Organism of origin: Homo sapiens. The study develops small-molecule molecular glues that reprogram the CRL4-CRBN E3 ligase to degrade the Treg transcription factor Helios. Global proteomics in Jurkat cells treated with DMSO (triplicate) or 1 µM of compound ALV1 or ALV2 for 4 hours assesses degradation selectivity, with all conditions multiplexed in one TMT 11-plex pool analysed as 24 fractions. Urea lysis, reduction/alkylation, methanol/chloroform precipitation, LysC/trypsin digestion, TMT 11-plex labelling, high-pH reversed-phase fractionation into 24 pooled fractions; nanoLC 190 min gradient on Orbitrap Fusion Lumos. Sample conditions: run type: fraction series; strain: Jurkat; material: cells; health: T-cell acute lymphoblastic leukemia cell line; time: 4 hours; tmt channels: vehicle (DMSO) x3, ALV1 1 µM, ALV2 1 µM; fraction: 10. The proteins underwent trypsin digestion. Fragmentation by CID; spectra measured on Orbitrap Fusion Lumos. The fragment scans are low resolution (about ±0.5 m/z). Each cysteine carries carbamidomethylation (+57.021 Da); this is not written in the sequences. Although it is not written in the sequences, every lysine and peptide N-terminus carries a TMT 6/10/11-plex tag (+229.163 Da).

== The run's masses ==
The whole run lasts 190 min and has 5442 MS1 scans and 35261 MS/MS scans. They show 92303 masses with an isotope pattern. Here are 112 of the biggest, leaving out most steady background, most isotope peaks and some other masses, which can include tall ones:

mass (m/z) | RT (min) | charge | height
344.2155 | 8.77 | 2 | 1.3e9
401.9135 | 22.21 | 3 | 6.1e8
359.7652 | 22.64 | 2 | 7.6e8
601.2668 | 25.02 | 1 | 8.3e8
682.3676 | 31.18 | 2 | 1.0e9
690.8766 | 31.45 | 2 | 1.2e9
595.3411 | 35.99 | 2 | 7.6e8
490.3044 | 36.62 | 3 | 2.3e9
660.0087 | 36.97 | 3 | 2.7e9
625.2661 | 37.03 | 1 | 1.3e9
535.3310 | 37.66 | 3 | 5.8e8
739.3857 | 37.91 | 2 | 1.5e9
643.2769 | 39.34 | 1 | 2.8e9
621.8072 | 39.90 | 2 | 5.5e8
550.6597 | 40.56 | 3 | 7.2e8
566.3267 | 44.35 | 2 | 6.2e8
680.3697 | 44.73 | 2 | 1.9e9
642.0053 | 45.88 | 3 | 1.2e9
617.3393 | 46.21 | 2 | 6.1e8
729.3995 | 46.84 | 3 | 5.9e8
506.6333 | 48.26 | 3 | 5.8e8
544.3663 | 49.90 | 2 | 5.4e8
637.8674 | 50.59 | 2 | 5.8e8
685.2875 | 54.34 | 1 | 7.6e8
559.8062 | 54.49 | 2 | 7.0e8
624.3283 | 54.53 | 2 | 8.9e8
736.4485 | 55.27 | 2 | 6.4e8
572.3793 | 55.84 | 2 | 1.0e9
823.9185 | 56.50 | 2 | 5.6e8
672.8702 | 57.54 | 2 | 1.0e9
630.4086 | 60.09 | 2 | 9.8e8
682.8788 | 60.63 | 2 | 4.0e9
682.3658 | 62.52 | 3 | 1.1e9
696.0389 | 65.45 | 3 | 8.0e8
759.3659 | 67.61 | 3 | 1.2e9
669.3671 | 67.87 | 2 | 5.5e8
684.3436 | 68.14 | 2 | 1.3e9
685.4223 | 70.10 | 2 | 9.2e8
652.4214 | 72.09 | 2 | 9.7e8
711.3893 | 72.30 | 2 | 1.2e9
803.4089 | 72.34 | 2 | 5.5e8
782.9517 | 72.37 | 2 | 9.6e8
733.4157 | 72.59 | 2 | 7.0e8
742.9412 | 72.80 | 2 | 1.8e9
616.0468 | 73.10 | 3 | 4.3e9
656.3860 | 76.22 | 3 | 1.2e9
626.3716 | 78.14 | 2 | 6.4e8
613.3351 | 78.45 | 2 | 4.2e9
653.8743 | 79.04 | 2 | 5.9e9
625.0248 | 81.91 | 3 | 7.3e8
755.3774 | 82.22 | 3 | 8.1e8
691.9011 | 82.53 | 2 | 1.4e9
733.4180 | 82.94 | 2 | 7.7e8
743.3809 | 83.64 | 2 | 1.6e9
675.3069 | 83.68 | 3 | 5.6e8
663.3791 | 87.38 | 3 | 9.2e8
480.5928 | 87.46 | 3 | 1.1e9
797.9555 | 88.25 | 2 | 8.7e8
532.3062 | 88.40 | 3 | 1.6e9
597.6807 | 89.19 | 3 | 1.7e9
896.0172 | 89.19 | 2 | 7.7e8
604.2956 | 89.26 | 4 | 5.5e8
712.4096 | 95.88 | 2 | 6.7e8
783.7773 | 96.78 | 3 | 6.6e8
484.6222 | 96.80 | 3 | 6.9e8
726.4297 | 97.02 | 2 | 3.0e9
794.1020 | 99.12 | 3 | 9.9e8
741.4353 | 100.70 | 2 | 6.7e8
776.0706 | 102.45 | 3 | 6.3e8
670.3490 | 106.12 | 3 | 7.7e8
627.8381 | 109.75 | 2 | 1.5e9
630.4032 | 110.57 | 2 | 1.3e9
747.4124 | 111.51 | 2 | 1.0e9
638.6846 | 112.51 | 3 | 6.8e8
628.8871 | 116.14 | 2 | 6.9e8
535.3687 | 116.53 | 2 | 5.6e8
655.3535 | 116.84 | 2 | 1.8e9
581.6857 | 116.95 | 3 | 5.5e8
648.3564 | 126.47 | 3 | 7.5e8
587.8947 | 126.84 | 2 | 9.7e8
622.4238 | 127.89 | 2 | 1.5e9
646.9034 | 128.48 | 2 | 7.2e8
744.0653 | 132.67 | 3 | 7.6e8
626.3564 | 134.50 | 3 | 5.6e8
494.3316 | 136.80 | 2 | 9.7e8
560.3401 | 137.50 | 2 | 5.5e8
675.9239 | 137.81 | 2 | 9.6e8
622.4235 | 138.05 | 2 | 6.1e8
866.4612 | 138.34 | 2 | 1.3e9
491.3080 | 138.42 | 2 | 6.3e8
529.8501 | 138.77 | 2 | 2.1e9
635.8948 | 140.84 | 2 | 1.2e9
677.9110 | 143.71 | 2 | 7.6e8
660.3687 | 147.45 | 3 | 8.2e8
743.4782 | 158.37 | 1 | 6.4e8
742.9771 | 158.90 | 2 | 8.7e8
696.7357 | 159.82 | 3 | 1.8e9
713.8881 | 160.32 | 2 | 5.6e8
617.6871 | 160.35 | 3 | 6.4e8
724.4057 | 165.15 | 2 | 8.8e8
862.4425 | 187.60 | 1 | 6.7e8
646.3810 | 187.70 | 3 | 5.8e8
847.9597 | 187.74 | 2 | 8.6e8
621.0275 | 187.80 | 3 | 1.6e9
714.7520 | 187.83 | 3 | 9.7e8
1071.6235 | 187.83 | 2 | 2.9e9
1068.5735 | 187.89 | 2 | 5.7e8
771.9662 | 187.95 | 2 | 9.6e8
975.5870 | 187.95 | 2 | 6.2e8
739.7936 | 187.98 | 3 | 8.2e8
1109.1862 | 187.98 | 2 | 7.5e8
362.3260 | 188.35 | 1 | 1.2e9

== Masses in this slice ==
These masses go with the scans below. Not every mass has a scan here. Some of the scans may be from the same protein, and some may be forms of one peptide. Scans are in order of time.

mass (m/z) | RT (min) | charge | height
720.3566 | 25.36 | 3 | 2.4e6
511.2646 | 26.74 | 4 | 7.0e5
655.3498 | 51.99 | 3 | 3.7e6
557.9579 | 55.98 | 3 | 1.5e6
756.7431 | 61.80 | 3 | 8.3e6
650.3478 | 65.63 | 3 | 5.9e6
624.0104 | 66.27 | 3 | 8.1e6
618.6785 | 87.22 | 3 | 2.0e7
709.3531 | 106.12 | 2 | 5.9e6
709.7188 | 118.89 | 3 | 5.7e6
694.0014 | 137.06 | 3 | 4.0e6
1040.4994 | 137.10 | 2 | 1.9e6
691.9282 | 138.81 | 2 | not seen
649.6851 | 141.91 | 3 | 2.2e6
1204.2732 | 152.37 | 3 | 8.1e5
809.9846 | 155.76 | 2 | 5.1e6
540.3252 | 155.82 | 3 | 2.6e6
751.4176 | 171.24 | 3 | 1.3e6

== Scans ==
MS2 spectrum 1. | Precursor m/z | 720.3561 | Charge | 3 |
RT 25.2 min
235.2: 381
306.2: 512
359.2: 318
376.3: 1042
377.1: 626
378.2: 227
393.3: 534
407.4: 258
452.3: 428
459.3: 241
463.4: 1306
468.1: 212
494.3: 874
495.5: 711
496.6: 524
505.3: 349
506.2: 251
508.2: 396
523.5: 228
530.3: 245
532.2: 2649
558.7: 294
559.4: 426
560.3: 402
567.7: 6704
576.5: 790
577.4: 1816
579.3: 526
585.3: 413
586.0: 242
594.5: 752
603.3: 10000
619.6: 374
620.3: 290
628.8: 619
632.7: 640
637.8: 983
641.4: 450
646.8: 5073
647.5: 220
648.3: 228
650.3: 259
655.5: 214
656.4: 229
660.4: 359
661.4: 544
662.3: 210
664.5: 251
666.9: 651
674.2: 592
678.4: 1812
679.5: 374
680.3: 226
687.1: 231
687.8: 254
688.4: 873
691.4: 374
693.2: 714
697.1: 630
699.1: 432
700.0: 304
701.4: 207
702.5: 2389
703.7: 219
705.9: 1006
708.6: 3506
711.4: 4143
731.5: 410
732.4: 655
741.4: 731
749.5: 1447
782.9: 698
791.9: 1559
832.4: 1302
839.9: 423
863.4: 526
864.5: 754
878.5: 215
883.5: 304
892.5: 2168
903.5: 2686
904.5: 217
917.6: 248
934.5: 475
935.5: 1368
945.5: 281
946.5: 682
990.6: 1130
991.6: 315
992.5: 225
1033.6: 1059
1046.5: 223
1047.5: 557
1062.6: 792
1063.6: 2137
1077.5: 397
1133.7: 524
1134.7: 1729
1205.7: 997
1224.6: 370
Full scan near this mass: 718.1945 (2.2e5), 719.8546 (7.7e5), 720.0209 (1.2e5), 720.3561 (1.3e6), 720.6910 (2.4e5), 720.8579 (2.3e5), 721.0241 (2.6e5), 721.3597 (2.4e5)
Putative IDs:
1) GEDSTLASSM(ox)GEATNSK - 99%
From: Helicase ARIP4 (RAD54L2, Q9Y4B4)
Ions assigned: 903.5: b7 | 892.5: b16 2+ | 577.4: y3 | 678.4: y4 | 791.9: b14 2+ | 749.5: y5 | 935.5: y7 | 463.4: y2 | 832.4: b6 | 990.6: b8 | 376.3: y1 | 705.9: b12 2+ | 628.8: y10 2+ | 661.4: y4-NH3 | 559.4: y3-H2O | 585.3: y9 2+ | 731.5: y5-H2O | 1077.5: b9 | 679.5: y4 M+1 | 1224.6: b10 | 660.4: y4-H2O | 991.6: b8 M+1 | 664.5: y11 2+ | 917.6: y7-H2O | 904.5: b7 M+1 | 878.5: y6 | 662.3: y4-NH3 M+1 | 701.4: b5-H2O

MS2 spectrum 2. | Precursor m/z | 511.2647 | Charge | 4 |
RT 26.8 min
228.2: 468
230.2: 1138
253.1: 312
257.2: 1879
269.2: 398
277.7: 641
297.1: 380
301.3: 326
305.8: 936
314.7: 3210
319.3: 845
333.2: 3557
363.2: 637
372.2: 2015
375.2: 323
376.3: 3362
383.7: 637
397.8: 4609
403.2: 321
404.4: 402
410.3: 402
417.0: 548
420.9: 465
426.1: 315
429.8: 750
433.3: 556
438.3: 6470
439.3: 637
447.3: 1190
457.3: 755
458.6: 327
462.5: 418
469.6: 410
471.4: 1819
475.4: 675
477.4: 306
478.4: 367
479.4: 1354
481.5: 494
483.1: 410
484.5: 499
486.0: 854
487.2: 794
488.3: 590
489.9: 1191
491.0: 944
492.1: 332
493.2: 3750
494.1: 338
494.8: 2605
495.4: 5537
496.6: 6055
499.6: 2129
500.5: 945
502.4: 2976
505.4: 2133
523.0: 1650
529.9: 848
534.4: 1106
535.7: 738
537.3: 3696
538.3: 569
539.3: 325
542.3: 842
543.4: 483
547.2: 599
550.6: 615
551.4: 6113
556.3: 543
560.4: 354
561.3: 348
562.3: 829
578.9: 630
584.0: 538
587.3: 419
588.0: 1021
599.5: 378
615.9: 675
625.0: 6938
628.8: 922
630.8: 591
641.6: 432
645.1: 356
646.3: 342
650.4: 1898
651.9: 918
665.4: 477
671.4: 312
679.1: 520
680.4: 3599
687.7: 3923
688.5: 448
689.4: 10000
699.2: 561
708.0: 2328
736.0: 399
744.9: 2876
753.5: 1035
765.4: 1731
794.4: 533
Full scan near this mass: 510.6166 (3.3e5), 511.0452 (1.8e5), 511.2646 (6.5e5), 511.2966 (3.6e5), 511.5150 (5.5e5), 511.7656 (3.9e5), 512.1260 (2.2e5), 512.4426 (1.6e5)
Putative IDs:
1) AHVQEFGSVDDDHK - 99%
From: Kinesin light chain 4 (KLC4, Q9NSK0)
Ions assigned: 689.4: y10 2+ | 625.0: y9 2+ | 438.3: b2 | 551.4: y8 2+ | 495.4: y2-H2O | 397.8: b5 2+ | 537.3: b3 | 333.2: b4 2+ | 376.3: y1 | 314.7: y3 2+ | 708.0: b11 2+ | 372.2: y4 2+ | 650.4: b10 2+ | 257.2: y2 2+ | 471.4: b6 2+ | 765.4: b12 2+ | 523.0: y7 2+ | 479.4: y6 2+ | 534.4: b8-H2O 2+ | 753.5: y11 2+ | 439.3: b2 M+1 | 538.3: b3 M+1 | 665.4: b4 | 301.3: b1

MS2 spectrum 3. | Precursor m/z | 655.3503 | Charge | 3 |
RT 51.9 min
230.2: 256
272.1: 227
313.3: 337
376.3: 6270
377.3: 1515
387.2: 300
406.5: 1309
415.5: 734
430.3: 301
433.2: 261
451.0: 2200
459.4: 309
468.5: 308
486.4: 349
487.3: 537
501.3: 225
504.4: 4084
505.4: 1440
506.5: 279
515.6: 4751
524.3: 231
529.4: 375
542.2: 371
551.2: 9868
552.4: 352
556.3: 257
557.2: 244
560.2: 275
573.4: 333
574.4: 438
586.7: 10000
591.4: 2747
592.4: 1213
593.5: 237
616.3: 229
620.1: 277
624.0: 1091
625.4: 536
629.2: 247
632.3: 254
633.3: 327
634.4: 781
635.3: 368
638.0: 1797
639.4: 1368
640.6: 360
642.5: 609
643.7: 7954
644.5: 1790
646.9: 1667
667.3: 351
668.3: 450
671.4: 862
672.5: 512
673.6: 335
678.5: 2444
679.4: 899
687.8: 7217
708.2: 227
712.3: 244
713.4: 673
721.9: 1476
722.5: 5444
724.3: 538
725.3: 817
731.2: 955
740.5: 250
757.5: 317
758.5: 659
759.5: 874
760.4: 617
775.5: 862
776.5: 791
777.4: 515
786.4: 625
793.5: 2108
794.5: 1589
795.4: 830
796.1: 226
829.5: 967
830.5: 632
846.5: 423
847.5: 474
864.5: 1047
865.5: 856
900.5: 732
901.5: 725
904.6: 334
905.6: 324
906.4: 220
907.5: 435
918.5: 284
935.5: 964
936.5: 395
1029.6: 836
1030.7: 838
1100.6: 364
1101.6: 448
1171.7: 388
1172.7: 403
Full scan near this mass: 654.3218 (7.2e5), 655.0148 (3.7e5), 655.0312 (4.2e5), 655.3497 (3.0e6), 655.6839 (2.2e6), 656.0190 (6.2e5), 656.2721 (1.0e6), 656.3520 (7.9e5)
Putative IDs:
1) GLEAASAAEAADSSQK - 99%
From: Testis-specific Y-encoded-like protein 4 (TSPYL4, Q9UJ04)
Ions assigned: 586.7: b11 2+ | 551.2: b10 2+ | 643.7: b12 2+ | 687.8: b13 2+ | 376.3: y1 | 515.6: b9 2+ | 504.4: y2 | 591.4: y3 | 678.5: y4 or b13-H2O 2+ | 451.0: b8 2+ | 793.5: y5 | 377.3: y1 M+1 | 721.9: b14-H2O 2+ | 505.4: y2 M+1 | 592.4: y3 M+1 | 864.5: y6 | 829.5: b7 | 935.5: y7 | 731.2: b14 2+ | 671.4: b5 | 775.5: y5-H2O | 1029.6: b9 | 900.5: b8 | 758.5: b6 | 830.5: b7 M+1 | 487.3: y2-NH3 | 847.5: y6-NH3 | 574.4: y3-NH3 | 846.5: y6-H2O | 936.5: y7 M+1 | 1171.7: b11 | 529.4: b3 | 1100.6: b10 | 573.4: y3-H2O | 918.5: y7-NH3 | 740.5: b6-H2O

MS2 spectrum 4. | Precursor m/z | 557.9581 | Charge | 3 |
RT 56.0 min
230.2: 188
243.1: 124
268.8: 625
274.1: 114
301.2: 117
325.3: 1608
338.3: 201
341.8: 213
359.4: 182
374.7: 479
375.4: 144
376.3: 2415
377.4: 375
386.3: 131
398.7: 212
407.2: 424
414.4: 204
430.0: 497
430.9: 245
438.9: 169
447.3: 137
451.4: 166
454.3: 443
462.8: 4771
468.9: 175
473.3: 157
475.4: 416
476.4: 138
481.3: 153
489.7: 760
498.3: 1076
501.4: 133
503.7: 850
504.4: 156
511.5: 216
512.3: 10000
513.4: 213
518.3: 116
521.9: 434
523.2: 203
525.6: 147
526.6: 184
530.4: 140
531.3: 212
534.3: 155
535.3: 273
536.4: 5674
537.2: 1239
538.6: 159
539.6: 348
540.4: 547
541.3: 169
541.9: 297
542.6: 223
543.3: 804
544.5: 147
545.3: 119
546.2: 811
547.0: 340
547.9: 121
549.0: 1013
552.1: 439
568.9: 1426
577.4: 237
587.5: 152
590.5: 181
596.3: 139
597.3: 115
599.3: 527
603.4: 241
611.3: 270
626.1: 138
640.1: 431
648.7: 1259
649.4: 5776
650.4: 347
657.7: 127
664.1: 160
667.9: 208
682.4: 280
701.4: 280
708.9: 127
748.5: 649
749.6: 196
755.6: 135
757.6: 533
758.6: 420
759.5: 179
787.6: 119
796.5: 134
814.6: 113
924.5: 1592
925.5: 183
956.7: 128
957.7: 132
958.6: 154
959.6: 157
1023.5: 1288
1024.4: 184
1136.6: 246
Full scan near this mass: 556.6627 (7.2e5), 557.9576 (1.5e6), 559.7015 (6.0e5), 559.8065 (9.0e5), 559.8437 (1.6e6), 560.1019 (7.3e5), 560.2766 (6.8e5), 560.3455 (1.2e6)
Putative IDs:
1) EYCNQVLCK - 99%
From: Selenocysteine insertion sequence-binding protein 2-like (SECISBP2L, Q93073)
Ions assigned: 512.3: b6 2+ | 649.4: y3 | 536.4: y2 | 462.8: b5 2+ | 376.3: y1 | 325.3: y3 2+ | 924.5: b5 | 568.9: b7 2+ | 1023.5: b6 | 537.2: y2 M+1 | 503.7: b6-H2O 2+ or b6-NH3 2+ | 748.5: y4 | 268.8: y2 2+ | 374.7: y4 2+ | 377.4: y1 M+1 | 650.4: y3 M+1 | 682.4: b3 | 1136.6: b7 | 749.6: y4 M+1 | 1024.4: b6 M+1 | 925.5: b5 M+1

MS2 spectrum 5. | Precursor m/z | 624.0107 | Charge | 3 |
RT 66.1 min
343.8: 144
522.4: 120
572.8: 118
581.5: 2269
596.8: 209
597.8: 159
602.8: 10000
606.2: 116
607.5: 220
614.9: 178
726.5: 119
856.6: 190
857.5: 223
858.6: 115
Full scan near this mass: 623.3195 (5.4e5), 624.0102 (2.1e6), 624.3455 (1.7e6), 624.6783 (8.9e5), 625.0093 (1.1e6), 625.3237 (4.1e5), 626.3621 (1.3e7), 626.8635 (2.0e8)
Putative IDs:
1) VKPFICTM(ox)PM(ox)R - 85%
2) anything else - 15%
From: Cilia- and flagella-associated protein 20 (CFAP20, Q9Y6A4)
Ions assigned: 602.8: b6 2+

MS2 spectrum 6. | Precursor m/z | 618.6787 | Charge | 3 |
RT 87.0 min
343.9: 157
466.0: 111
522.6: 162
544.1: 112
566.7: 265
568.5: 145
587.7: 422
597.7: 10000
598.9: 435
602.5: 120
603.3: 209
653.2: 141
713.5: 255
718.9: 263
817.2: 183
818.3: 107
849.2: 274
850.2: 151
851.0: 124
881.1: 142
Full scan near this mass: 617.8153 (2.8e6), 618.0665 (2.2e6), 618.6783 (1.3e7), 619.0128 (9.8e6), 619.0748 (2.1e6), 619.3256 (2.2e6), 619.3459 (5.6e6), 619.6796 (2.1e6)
Putative IDs:
1) VKPFICTMPM(ox)R - 50%
2) VKPFICTM(ox)PMR - 40%
From: Cilia- and flagella-associated protein 20 (CFAP20, Q9Y6A4)
Ions assigned, taking the likeliest candidate: 718.9: b8 2+

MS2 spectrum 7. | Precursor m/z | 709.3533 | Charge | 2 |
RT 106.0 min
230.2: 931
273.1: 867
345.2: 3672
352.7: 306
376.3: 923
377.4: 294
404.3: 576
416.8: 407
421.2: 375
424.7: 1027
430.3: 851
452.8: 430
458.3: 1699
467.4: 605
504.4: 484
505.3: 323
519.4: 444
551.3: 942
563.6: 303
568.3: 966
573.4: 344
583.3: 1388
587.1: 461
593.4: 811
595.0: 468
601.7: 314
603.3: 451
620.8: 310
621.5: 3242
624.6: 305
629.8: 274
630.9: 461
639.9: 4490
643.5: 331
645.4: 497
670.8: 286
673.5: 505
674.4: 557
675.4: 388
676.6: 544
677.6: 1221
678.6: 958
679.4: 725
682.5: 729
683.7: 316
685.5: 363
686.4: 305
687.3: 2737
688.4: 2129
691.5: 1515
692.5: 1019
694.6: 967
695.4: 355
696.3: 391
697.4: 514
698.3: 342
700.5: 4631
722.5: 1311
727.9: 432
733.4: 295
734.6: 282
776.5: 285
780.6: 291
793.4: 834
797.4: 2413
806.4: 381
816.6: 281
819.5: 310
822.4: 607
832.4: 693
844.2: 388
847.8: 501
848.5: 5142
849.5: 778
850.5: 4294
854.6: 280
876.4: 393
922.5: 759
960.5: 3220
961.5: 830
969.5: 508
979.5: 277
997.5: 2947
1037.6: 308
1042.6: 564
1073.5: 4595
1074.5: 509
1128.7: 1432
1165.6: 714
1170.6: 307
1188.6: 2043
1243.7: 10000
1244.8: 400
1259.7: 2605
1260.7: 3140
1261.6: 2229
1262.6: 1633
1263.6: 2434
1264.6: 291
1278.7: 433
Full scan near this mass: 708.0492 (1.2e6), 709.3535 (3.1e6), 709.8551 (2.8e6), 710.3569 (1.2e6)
Putative IDs:
1) DLYTQFMDR - 99%
From: Helicase ARIP4 (RAD54L2, Q9Y4B4)
Ions assigned: 1243.7: b8 | 700.5: precursor-H2O 2+ | 1073.5: y8 | 850.5: b5 | 345.2: b1 | 621.5: b3 | 960.5: y7 | 997.5: b6 | 797.4: y6 | 458.3: b2 | 1128.7: b7 | 722.5: b4 | 568.3: y4 | 551.3: y4-NH3 | 273.1: y2-NH3 | 430.3: a2 | 961.5: y7 M+1 | 593.4: a3 | 832.4: b5-H2O | 404.3: y3-NH3 | 1074.5: y8 M+1 | 969.5: a6 | 603.3: b3-H2O | 1244.8: b8 M+1 | 696.3: y5 | 421.2: y3 | 979.5: b6-H2O

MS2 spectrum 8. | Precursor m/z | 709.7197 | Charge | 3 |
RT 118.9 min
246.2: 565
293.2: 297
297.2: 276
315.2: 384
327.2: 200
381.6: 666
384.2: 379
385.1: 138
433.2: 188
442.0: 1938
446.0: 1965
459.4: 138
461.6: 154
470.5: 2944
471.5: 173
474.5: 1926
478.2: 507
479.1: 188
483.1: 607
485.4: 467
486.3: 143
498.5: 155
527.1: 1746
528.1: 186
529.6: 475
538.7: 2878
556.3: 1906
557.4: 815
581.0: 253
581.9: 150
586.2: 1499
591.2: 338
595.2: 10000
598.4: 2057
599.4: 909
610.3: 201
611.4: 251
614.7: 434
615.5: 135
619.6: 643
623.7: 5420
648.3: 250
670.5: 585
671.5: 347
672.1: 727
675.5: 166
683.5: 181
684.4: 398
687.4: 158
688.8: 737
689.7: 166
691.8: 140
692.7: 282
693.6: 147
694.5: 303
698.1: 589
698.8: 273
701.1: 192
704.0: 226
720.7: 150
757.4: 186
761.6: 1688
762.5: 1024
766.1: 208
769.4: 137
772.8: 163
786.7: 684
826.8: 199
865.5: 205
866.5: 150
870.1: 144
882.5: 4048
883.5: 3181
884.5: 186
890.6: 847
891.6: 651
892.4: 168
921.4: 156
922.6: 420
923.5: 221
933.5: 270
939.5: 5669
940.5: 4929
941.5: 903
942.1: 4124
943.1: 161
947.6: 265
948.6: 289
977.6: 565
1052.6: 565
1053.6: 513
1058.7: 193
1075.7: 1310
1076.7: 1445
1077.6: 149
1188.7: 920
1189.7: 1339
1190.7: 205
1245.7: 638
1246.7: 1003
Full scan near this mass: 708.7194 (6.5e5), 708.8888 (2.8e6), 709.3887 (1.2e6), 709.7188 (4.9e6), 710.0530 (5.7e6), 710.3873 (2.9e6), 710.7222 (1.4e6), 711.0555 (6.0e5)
Putative IDs:
1) ALAIYEGQLGPDNPNVAR - 99%
From: Kinesin light chain 4 (KLC4, Q9NSK0)
Ions assigned: 595.2: b9 2+ | 939.5: y9 | 623.7: b10 2+ | 882.5: y8 | 470.5: y9 2+ | 598.4: b4 | 446.0: b6 2+ | 442.0: y8 2+ | 474.5: b7 2+ | 556.3: y5 | 527.1: y10 2+ | 761.6: b5 | 1075.7: b8 | 762.5: b5 M+1 | 1188.7: b9 | 599.4: b4 M+1 | 890.6: b6 | 557.4: y5 M+1 | 672.1: b11 2+ | 1245.7: b10 | 670.5: y6 | 1052.6: y10 | 246.2: y2 | 485.4: b3 | 947.6: b7 | 865.5: y8-NH3 | 327.2: y3-H2O | 486.3: b3 M+1

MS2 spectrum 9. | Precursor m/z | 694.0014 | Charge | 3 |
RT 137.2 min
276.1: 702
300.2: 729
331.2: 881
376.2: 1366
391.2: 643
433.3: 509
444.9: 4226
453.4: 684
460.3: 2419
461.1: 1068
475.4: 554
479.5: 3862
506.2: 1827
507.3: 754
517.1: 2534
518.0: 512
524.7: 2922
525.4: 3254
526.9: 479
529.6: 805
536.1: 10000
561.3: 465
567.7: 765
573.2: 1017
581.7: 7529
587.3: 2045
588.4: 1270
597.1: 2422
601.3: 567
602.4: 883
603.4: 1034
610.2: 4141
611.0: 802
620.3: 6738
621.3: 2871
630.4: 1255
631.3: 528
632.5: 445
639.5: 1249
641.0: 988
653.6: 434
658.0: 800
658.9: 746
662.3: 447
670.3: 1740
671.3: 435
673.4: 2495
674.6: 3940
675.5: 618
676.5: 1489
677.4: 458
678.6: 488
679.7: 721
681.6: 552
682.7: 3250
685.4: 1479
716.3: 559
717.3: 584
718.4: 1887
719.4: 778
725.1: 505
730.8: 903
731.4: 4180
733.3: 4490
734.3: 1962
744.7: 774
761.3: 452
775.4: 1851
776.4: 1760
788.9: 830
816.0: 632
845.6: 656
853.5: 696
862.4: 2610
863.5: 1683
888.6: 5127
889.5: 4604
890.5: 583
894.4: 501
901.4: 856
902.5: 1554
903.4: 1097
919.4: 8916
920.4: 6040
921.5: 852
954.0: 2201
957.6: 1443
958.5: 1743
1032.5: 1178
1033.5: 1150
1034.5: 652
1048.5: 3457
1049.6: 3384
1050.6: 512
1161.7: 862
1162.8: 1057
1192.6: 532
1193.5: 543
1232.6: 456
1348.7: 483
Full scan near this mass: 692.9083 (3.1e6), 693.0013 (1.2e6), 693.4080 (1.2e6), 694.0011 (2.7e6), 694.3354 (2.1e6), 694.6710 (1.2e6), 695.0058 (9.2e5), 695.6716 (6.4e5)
Putative IDs:
1) EEVMGLCIGELNDDTR - 99%
From: Lys-63-specific deubiquitinase BRCC36 (BRCC3, P46736)
Ions assigned: 919.4: y8 | 581.7: b8 2+ | 620.3: y5 | 920.4: y8 M+1 | 888.6: b6 | 733.3: y6 | 444.9: b6 2+ | 610.2: b9 2+ | 674.6: b10 2+ | 1048.5: b7 | 621.3: y5 M+1 | 862.4: y7 | 517.1: y9 2+ | 597.1: y10 2+ | 460.3: a2 or y8 2+ | 587.3: b3 | 734.3: y6 M+1 | 718.4: b4 | 775.4: b5 | 506.2: y4 | 863.5: y7 M+1 | 1032.5: y9 | 603.4: y5-NH3 | 730.8: b11 2+ | 331.2: a1 | 1161.7: b8 | 901.4: y8-H2O | 719.4: b4 M+1 | 507.3: y4 M+1 | 276.1: y2 | 845.6: b13 2+ | 391.2: y3 | 716.3: y6-NH3 | 1192.6: y10

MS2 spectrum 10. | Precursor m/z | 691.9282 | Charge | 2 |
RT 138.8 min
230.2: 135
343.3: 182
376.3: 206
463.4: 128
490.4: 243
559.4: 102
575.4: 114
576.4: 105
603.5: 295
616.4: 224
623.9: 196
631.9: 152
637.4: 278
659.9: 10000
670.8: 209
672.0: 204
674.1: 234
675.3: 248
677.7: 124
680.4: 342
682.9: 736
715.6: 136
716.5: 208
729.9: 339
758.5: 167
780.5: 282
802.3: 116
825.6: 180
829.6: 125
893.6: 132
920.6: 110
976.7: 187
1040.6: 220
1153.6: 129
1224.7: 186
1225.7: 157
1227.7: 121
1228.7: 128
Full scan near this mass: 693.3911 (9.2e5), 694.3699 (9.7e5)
Putative IDs:
1) LFIGM(ox)ISK - 99%
From: CUGBP Elav-like family member 1 (CELF1, Q92879)
Ions assigned: 682.9: precursor-H2O 2+ | 603.5: b3 | 780.5: y5 | 490.4: b2 | 1040.6: y7 | 376.3: y1 | 343.3: b1 | 920.6: b6

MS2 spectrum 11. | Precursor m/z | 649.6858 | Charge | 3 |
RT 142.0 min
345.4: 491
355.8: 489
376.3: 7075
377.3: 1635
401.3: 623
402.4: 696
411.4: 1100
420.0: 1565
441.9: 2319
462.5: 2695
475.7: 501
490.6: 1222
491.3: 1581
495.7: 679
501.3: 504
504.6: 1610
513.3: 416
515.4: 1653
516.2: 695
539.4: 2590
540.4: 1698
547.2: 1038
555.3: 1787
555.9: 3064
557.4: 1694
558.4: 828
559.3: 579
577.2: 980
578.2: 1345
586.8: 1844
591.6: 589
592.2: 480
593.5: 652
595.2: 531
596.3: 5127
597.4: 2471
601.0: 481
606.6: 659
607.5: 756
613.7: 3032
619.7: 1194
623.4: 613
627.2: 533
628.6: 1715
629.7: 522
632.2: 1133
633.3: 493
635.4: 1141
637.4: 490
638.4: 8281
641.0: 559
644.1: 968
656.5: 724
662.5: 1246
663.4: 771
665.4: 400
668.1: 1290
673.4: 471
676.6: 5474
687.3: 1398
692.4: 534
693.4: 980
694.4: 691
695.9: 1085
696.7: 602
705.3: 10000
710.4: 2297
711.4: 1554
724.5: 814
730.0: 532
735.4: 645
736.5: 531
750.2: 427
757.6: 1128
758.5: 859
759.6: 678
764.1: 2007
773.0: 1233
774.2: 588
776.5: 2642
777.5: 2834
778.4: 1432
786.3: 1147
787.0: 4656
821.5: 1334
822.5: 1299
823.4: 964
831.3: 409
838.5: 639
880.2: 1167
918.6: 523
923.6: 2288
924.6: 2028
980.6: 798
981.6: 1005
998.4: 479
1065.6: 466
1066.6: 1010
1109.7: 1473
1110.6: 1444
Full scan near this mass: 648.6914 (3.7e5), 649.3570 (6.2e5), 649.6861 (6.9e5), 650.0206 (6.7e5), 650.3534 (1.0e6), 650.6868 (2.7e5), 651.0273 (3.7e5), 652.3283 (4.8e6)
Putative IDs:
1) ATIFNFGEQNGYK - 99%
From: 6-phosphofructo-2-kinase/fructose-2,6-bisphosphatase 4 (PFKFB4, Q16877)
Ions assigned: 705.3: b11 2+ | 376.3: y1 | 676.6: b10 2+ | 596.3: y3 | 777.5: b12-H2O 2+ | 462.5: b6 2+ | 776.5: b5 | 539.4: y2 | 597.4: y3 M+1 | 710.4: y4 | 923.6: b6 | 555.3: b8 2+ | 515.4: b3 | 377.3: y1 M+1 | 420.0: y5 2+ | 1109.7: b8 | 821.5: y5-NH3 | 662.5: b4 | 693.4: y4-NH3 | 980.6: b7 | 402.4: b2 | 516.2: b3 M+1 | 838.5: y5 | 692.4: y4-H2O

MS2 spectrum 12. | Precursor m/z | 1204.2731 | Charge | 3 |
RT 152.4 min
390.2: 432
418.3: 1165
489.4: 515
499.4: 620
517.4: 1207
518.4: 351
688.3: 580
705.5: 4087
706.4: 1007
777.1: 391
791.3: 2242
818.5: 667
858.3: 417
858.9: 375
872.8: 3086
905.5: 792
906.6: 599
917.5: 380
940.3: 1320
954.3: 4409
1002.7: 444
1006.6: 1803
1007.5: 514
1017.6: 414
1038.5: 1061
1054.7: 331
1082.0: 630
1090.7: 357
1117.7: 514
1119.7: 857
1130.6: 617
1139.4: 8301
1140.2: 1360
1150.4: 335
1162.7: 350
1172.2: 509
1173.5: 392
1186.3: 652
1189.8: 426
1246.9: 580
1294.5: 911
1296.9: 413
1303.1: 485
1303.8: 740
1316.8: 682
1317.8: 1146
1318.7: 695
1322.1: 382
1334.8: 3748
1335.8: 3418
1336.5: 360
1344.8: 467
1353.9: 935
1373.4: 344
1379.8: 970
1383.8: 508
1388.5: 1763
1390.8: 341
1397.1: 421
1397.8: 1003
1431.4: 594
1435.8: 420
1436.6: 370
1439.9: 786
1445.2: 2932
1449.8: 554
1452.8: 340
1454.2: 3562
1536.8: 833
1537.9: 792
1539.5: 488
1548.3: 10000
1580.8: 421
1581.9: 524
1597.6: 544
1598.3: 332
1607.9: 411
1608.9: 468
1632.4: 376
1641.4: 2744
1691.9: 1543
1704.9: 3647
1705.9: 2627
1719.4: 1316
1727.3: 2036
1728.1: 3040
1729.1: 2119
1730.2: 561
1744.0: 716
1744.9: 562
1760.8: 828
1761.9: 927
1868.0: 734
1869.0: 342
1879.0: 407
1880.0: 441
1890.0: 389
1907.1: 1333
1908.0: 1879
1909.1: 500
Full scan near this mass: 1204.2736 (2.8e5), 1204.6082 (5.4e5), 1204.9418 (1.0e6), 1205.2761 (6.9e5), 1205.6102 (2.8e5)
Putative IDs:
1) TSVPYTRPSYAQYYPASDQSLTSIPAFSQR - 99%
From: Helicase ARIP4 (RAD54L2, Q9Y4B4)
Ions assigned: 1139.4: b18 2+ | 954.3: b14 2+ | 705.5: y6 | 1334.8: y12 | 1704.9: y16 | 1335.8: y12 M+1 | 872.8: b13 2+ | 1705.9: y16 M+1 | 791.3: b12 2+ | 1908.0: b14 M+1 | 1006.6: y9 | 1388.5: b23-H2O 2+ | 1907.1: b14 | 517.4: b3 | 418.3: b2 | 1317.8: y12-NH3 | 1038.5: b16 2+ | 706.4: y6 M+1 | 1353.9: b22 2+ | 1294.5: b21-H2O 2+ | 1119.7: y10 | 1536.8: y14 | 905.5: y8 | 1868.0: y17 | 1744.0: b13 | 1318.7: y12-NH3 M+1 | 1316.8: y12-H2O | 818.5: y7 | 499.4: b3-H2O | 1246.9: b20 2+ | 1744.9: b13 M+1 | 1449.8: y13 | 489.4: a3 | 1007.5: y9 M+1 | 1303.1: b21 2+ | 1608.9: y15 M+1 | 1002.7: b15 2+ | 390.2: y3 | 1580.8: b12 | 1435.8: b11-NH3 | 1017.6: b7-NH3 | 1607.9: y15 | 1879.0: a14 | 1890.0: b14-NH3 | 1436.6: b11-NH3 M+1 | 518.4: b3 M+1 | 1869.0: y17 M+1 | 1452.8: b11

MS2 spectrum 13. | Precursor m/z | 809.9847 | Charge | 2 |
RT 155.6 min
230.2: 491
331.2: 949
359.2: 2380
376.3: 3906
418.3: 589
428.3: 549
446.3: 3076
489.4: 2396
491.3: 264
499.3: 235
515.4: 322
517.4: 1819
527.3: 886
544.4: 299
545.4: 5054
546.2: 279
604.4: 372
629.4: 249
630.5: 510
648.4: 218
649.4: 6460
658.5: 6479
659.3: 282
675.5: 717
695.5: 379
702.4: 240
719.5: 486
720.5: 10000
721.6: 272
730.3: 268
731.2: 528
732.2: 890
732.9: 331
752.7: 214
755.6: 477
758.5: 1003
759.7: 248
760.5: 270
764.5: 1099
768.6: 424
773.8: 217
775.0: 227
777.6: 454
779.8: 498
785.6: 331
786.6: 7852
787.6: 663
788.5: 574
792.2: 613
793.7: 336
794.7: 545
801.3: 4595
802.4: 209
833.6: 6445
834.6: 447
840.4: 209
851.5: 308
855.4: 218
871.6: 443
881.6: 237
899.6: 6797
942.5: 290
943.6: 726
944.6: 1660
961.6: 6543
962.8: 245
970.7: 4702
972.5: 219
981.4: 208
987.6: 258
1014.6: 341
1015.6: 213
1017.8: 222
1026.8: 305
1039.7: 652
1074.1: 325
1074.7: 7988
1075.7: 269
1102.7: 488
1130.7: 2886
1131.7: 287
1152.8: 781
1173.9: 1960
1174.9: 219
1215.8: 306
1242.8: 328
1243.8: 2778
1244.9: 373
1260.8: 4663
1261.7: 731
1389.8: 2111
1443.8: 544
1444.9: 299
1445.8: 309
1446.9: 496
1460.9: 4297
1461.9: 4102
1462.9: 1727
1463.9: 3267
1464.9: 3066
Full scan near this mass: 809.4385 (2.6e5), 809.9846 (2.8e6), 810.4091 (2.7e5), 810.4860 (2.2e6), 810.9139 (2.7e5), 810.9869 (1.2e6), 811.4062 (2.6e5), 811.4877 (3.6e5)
Putative IDs:
1) ESVLQLACLK - 99%
From: Helicase ARIP4 (RAD54L2, Q9Y4B4)
Ions assigned: 720.5: y4 | 1074.7: y7 | 786.6: b5 | 899.6: b6 | 961.6: y6 | 658.5: b4 | 649.4: y3 | 833.6: y5 | 545.4: b3 | 970.7: b7 | 1260.8: y9 | 801.3: precursor-H2O 2+ | 376.3: y1 | 446.3: b2 | 1130.7: b8 | 1243.8: b9 | 489.4: y2 | 359.2: b1 | 1173.9: y8 | 517.4: a3 | 944.6: y6-NH3 | 758.5: a5 | 331.2: a1 | 527.3: b3-H2O | 1261.7: y9 M+1 | 943.6: y6-H2O | 787.6: b5 M+1 | 418.3: a2 | 428.3: b2-H2O | 630.5: a4 | 1102.7: a8 | 834.6: y5 M+1 | 871.6: a6 | 768.6: b5-H2O | 1244.9: b9 M+1 | 1242.8: y9-H2O | 1131.7: b8 M+1 | 659.3: b4 M+1 | 546.2: b3 M+1 | 721.6: y4 M+1 | 1075.7: y7 M+1 | 962.8: y6 M+1 | 881.6: b6-H2O | 1174.9: y8 M+1

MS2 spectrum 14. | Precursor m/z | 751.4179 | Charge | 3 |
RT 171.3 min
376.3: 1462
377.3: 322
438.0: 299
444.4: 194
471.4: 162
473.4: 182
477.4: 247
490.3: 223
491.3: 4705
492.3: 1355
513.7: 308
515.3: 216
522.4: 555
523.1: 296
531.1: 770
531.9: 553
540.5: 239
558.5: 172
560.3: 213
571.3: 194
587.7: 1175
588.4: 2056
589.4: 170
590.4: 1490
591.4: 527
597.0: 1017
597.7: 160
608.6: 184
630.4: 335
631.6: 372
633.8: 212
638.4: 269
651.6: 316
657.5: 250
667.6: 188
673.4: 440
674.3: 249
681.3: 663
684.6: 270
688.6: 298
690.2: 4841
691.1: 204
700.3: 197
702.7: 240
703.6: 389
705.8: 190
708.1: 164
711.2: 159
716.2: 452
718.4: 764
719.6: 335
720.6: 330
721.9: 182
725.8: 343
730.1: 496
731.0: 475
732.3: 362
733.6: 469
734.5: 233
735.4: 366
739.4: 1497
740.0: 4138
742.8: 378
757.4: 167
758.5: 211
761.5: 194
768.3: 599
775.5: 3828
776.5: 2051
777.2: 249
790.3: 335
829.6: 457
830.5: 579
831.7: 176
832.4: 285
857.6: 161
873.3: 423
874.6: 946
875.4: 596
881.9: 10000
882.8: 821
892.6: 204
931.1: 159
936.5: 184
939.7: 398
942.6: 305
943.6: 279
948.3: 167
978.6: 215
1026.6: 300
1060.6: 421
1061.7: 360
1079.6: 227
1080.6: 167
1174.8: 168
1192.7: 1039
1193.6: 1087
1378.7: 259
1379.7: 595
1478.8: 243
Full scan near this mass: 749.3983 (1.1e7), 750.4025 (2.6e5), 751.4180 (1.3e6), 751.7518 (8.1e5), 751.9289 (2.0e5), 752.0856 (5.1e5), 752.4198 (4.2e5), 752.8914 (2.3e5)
Putative IDs:
1) TLSVCSTTLWVGQVDK - 99%
From: SR-related and CTD-associated factor 8 (SCAF8, Q9UPN6)
Ions assigned: 881.9: b14 2+ | 690.2: b10 2+ | 491.3: y2 | 775.5: y5 | 776.5: y5 M+1 | 739.4: b11 2+ | 590.4: y3 | 376.3: y1 | 492.3: y2 M+1 | 587.7: y8 2+ or b9-H2O 2+ | 1192.7: b9 | 597.0: b9 2+ | 874.6: y6 | 718.4: y4 | 875.4: y6 M+1 | 591.4: y3 M+1 | 1060.6: y7 | 1061.7: y7 M+1 | 630.4: b4 | 719.6: y4 M+1 | 377.3: y1 M+1 | 1378.7: b10 | 1079.6: b8 | 978.6: b7 | 1080.6: b8 M+1

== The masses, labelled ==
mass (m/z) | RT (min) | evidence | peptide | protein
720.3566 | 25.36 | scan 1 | GEDSTLASSM(ox)GEATNSK | RAD54L2
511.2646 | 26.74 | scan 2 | AHVQEFGSVDDDHK | KLC4
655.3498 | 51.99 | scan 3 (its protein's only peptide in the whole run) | GLEAASAAEAADSSQK | TSPYL4 (rests on one peptide)
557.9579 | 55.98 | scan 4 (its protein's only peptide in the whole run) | EYCNQVLCK | SECISBP2L (rests on one peptide)
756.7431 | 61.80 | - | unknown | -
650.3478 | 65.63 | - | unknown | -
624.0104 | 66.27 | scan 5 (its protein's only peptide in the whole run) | VKPFICTM(ox)PM(ox)R | CFAP20 (rests on one peptide)
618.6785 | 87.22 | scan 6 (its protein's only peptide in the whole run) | VKPFICTMPM(ox)R (site uncertain) | CFAP20 (rests on one peptide)
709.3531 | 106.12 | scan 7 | DLYTQFMDR | RAD54L2
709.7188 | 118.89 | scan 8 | ALAIYEGQLGPDNPNVAR | KLC4
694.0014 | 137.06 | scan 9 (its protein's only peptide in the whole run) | EEVMGLCIGELNDDTR | BRCC3 (rests on one peptide)
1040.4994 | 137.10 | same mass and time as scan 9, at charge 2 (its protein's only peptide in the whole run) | EEVMGLCIGELNDDTR | BRCC3 (rests on one peptide)
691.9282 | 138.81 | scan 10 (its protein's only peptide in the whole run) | LFIGM(ox)ISK | CELF1 (rests on one peptide)
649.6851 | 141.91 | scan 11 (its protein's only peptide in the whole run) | ATIFNFGEQNGYK | PFKFB4 (rests on one peptide)
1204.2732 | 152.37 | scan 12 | TSVPYTRPSYAQYYPASDQSLTSIPAFSQR | RAD54L2
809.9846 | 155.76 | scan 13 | ESVLQLACLK | RAD54L2
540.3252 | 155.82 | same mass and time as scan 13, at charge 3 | ESVLQLACLK | RAD54L2
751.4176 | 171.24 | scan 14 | TLSVCSTTLWVGQVDK | SCAF8

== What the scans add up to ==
- Scans 1, 7, 12 and 13: 4 peptides of Helicase ARIP4 (RAD54L2, Q9Y4B4). These scans cover residues 589-597, 666-682, 927-936 and 978-1007 of its 1467 residues.
- Scans 2 and 8: 2 peptides of Kinesin light chain 4 (KLC4, Q9NSK0). These scans cover residues 363-380 and 409-422 of its 619 residues.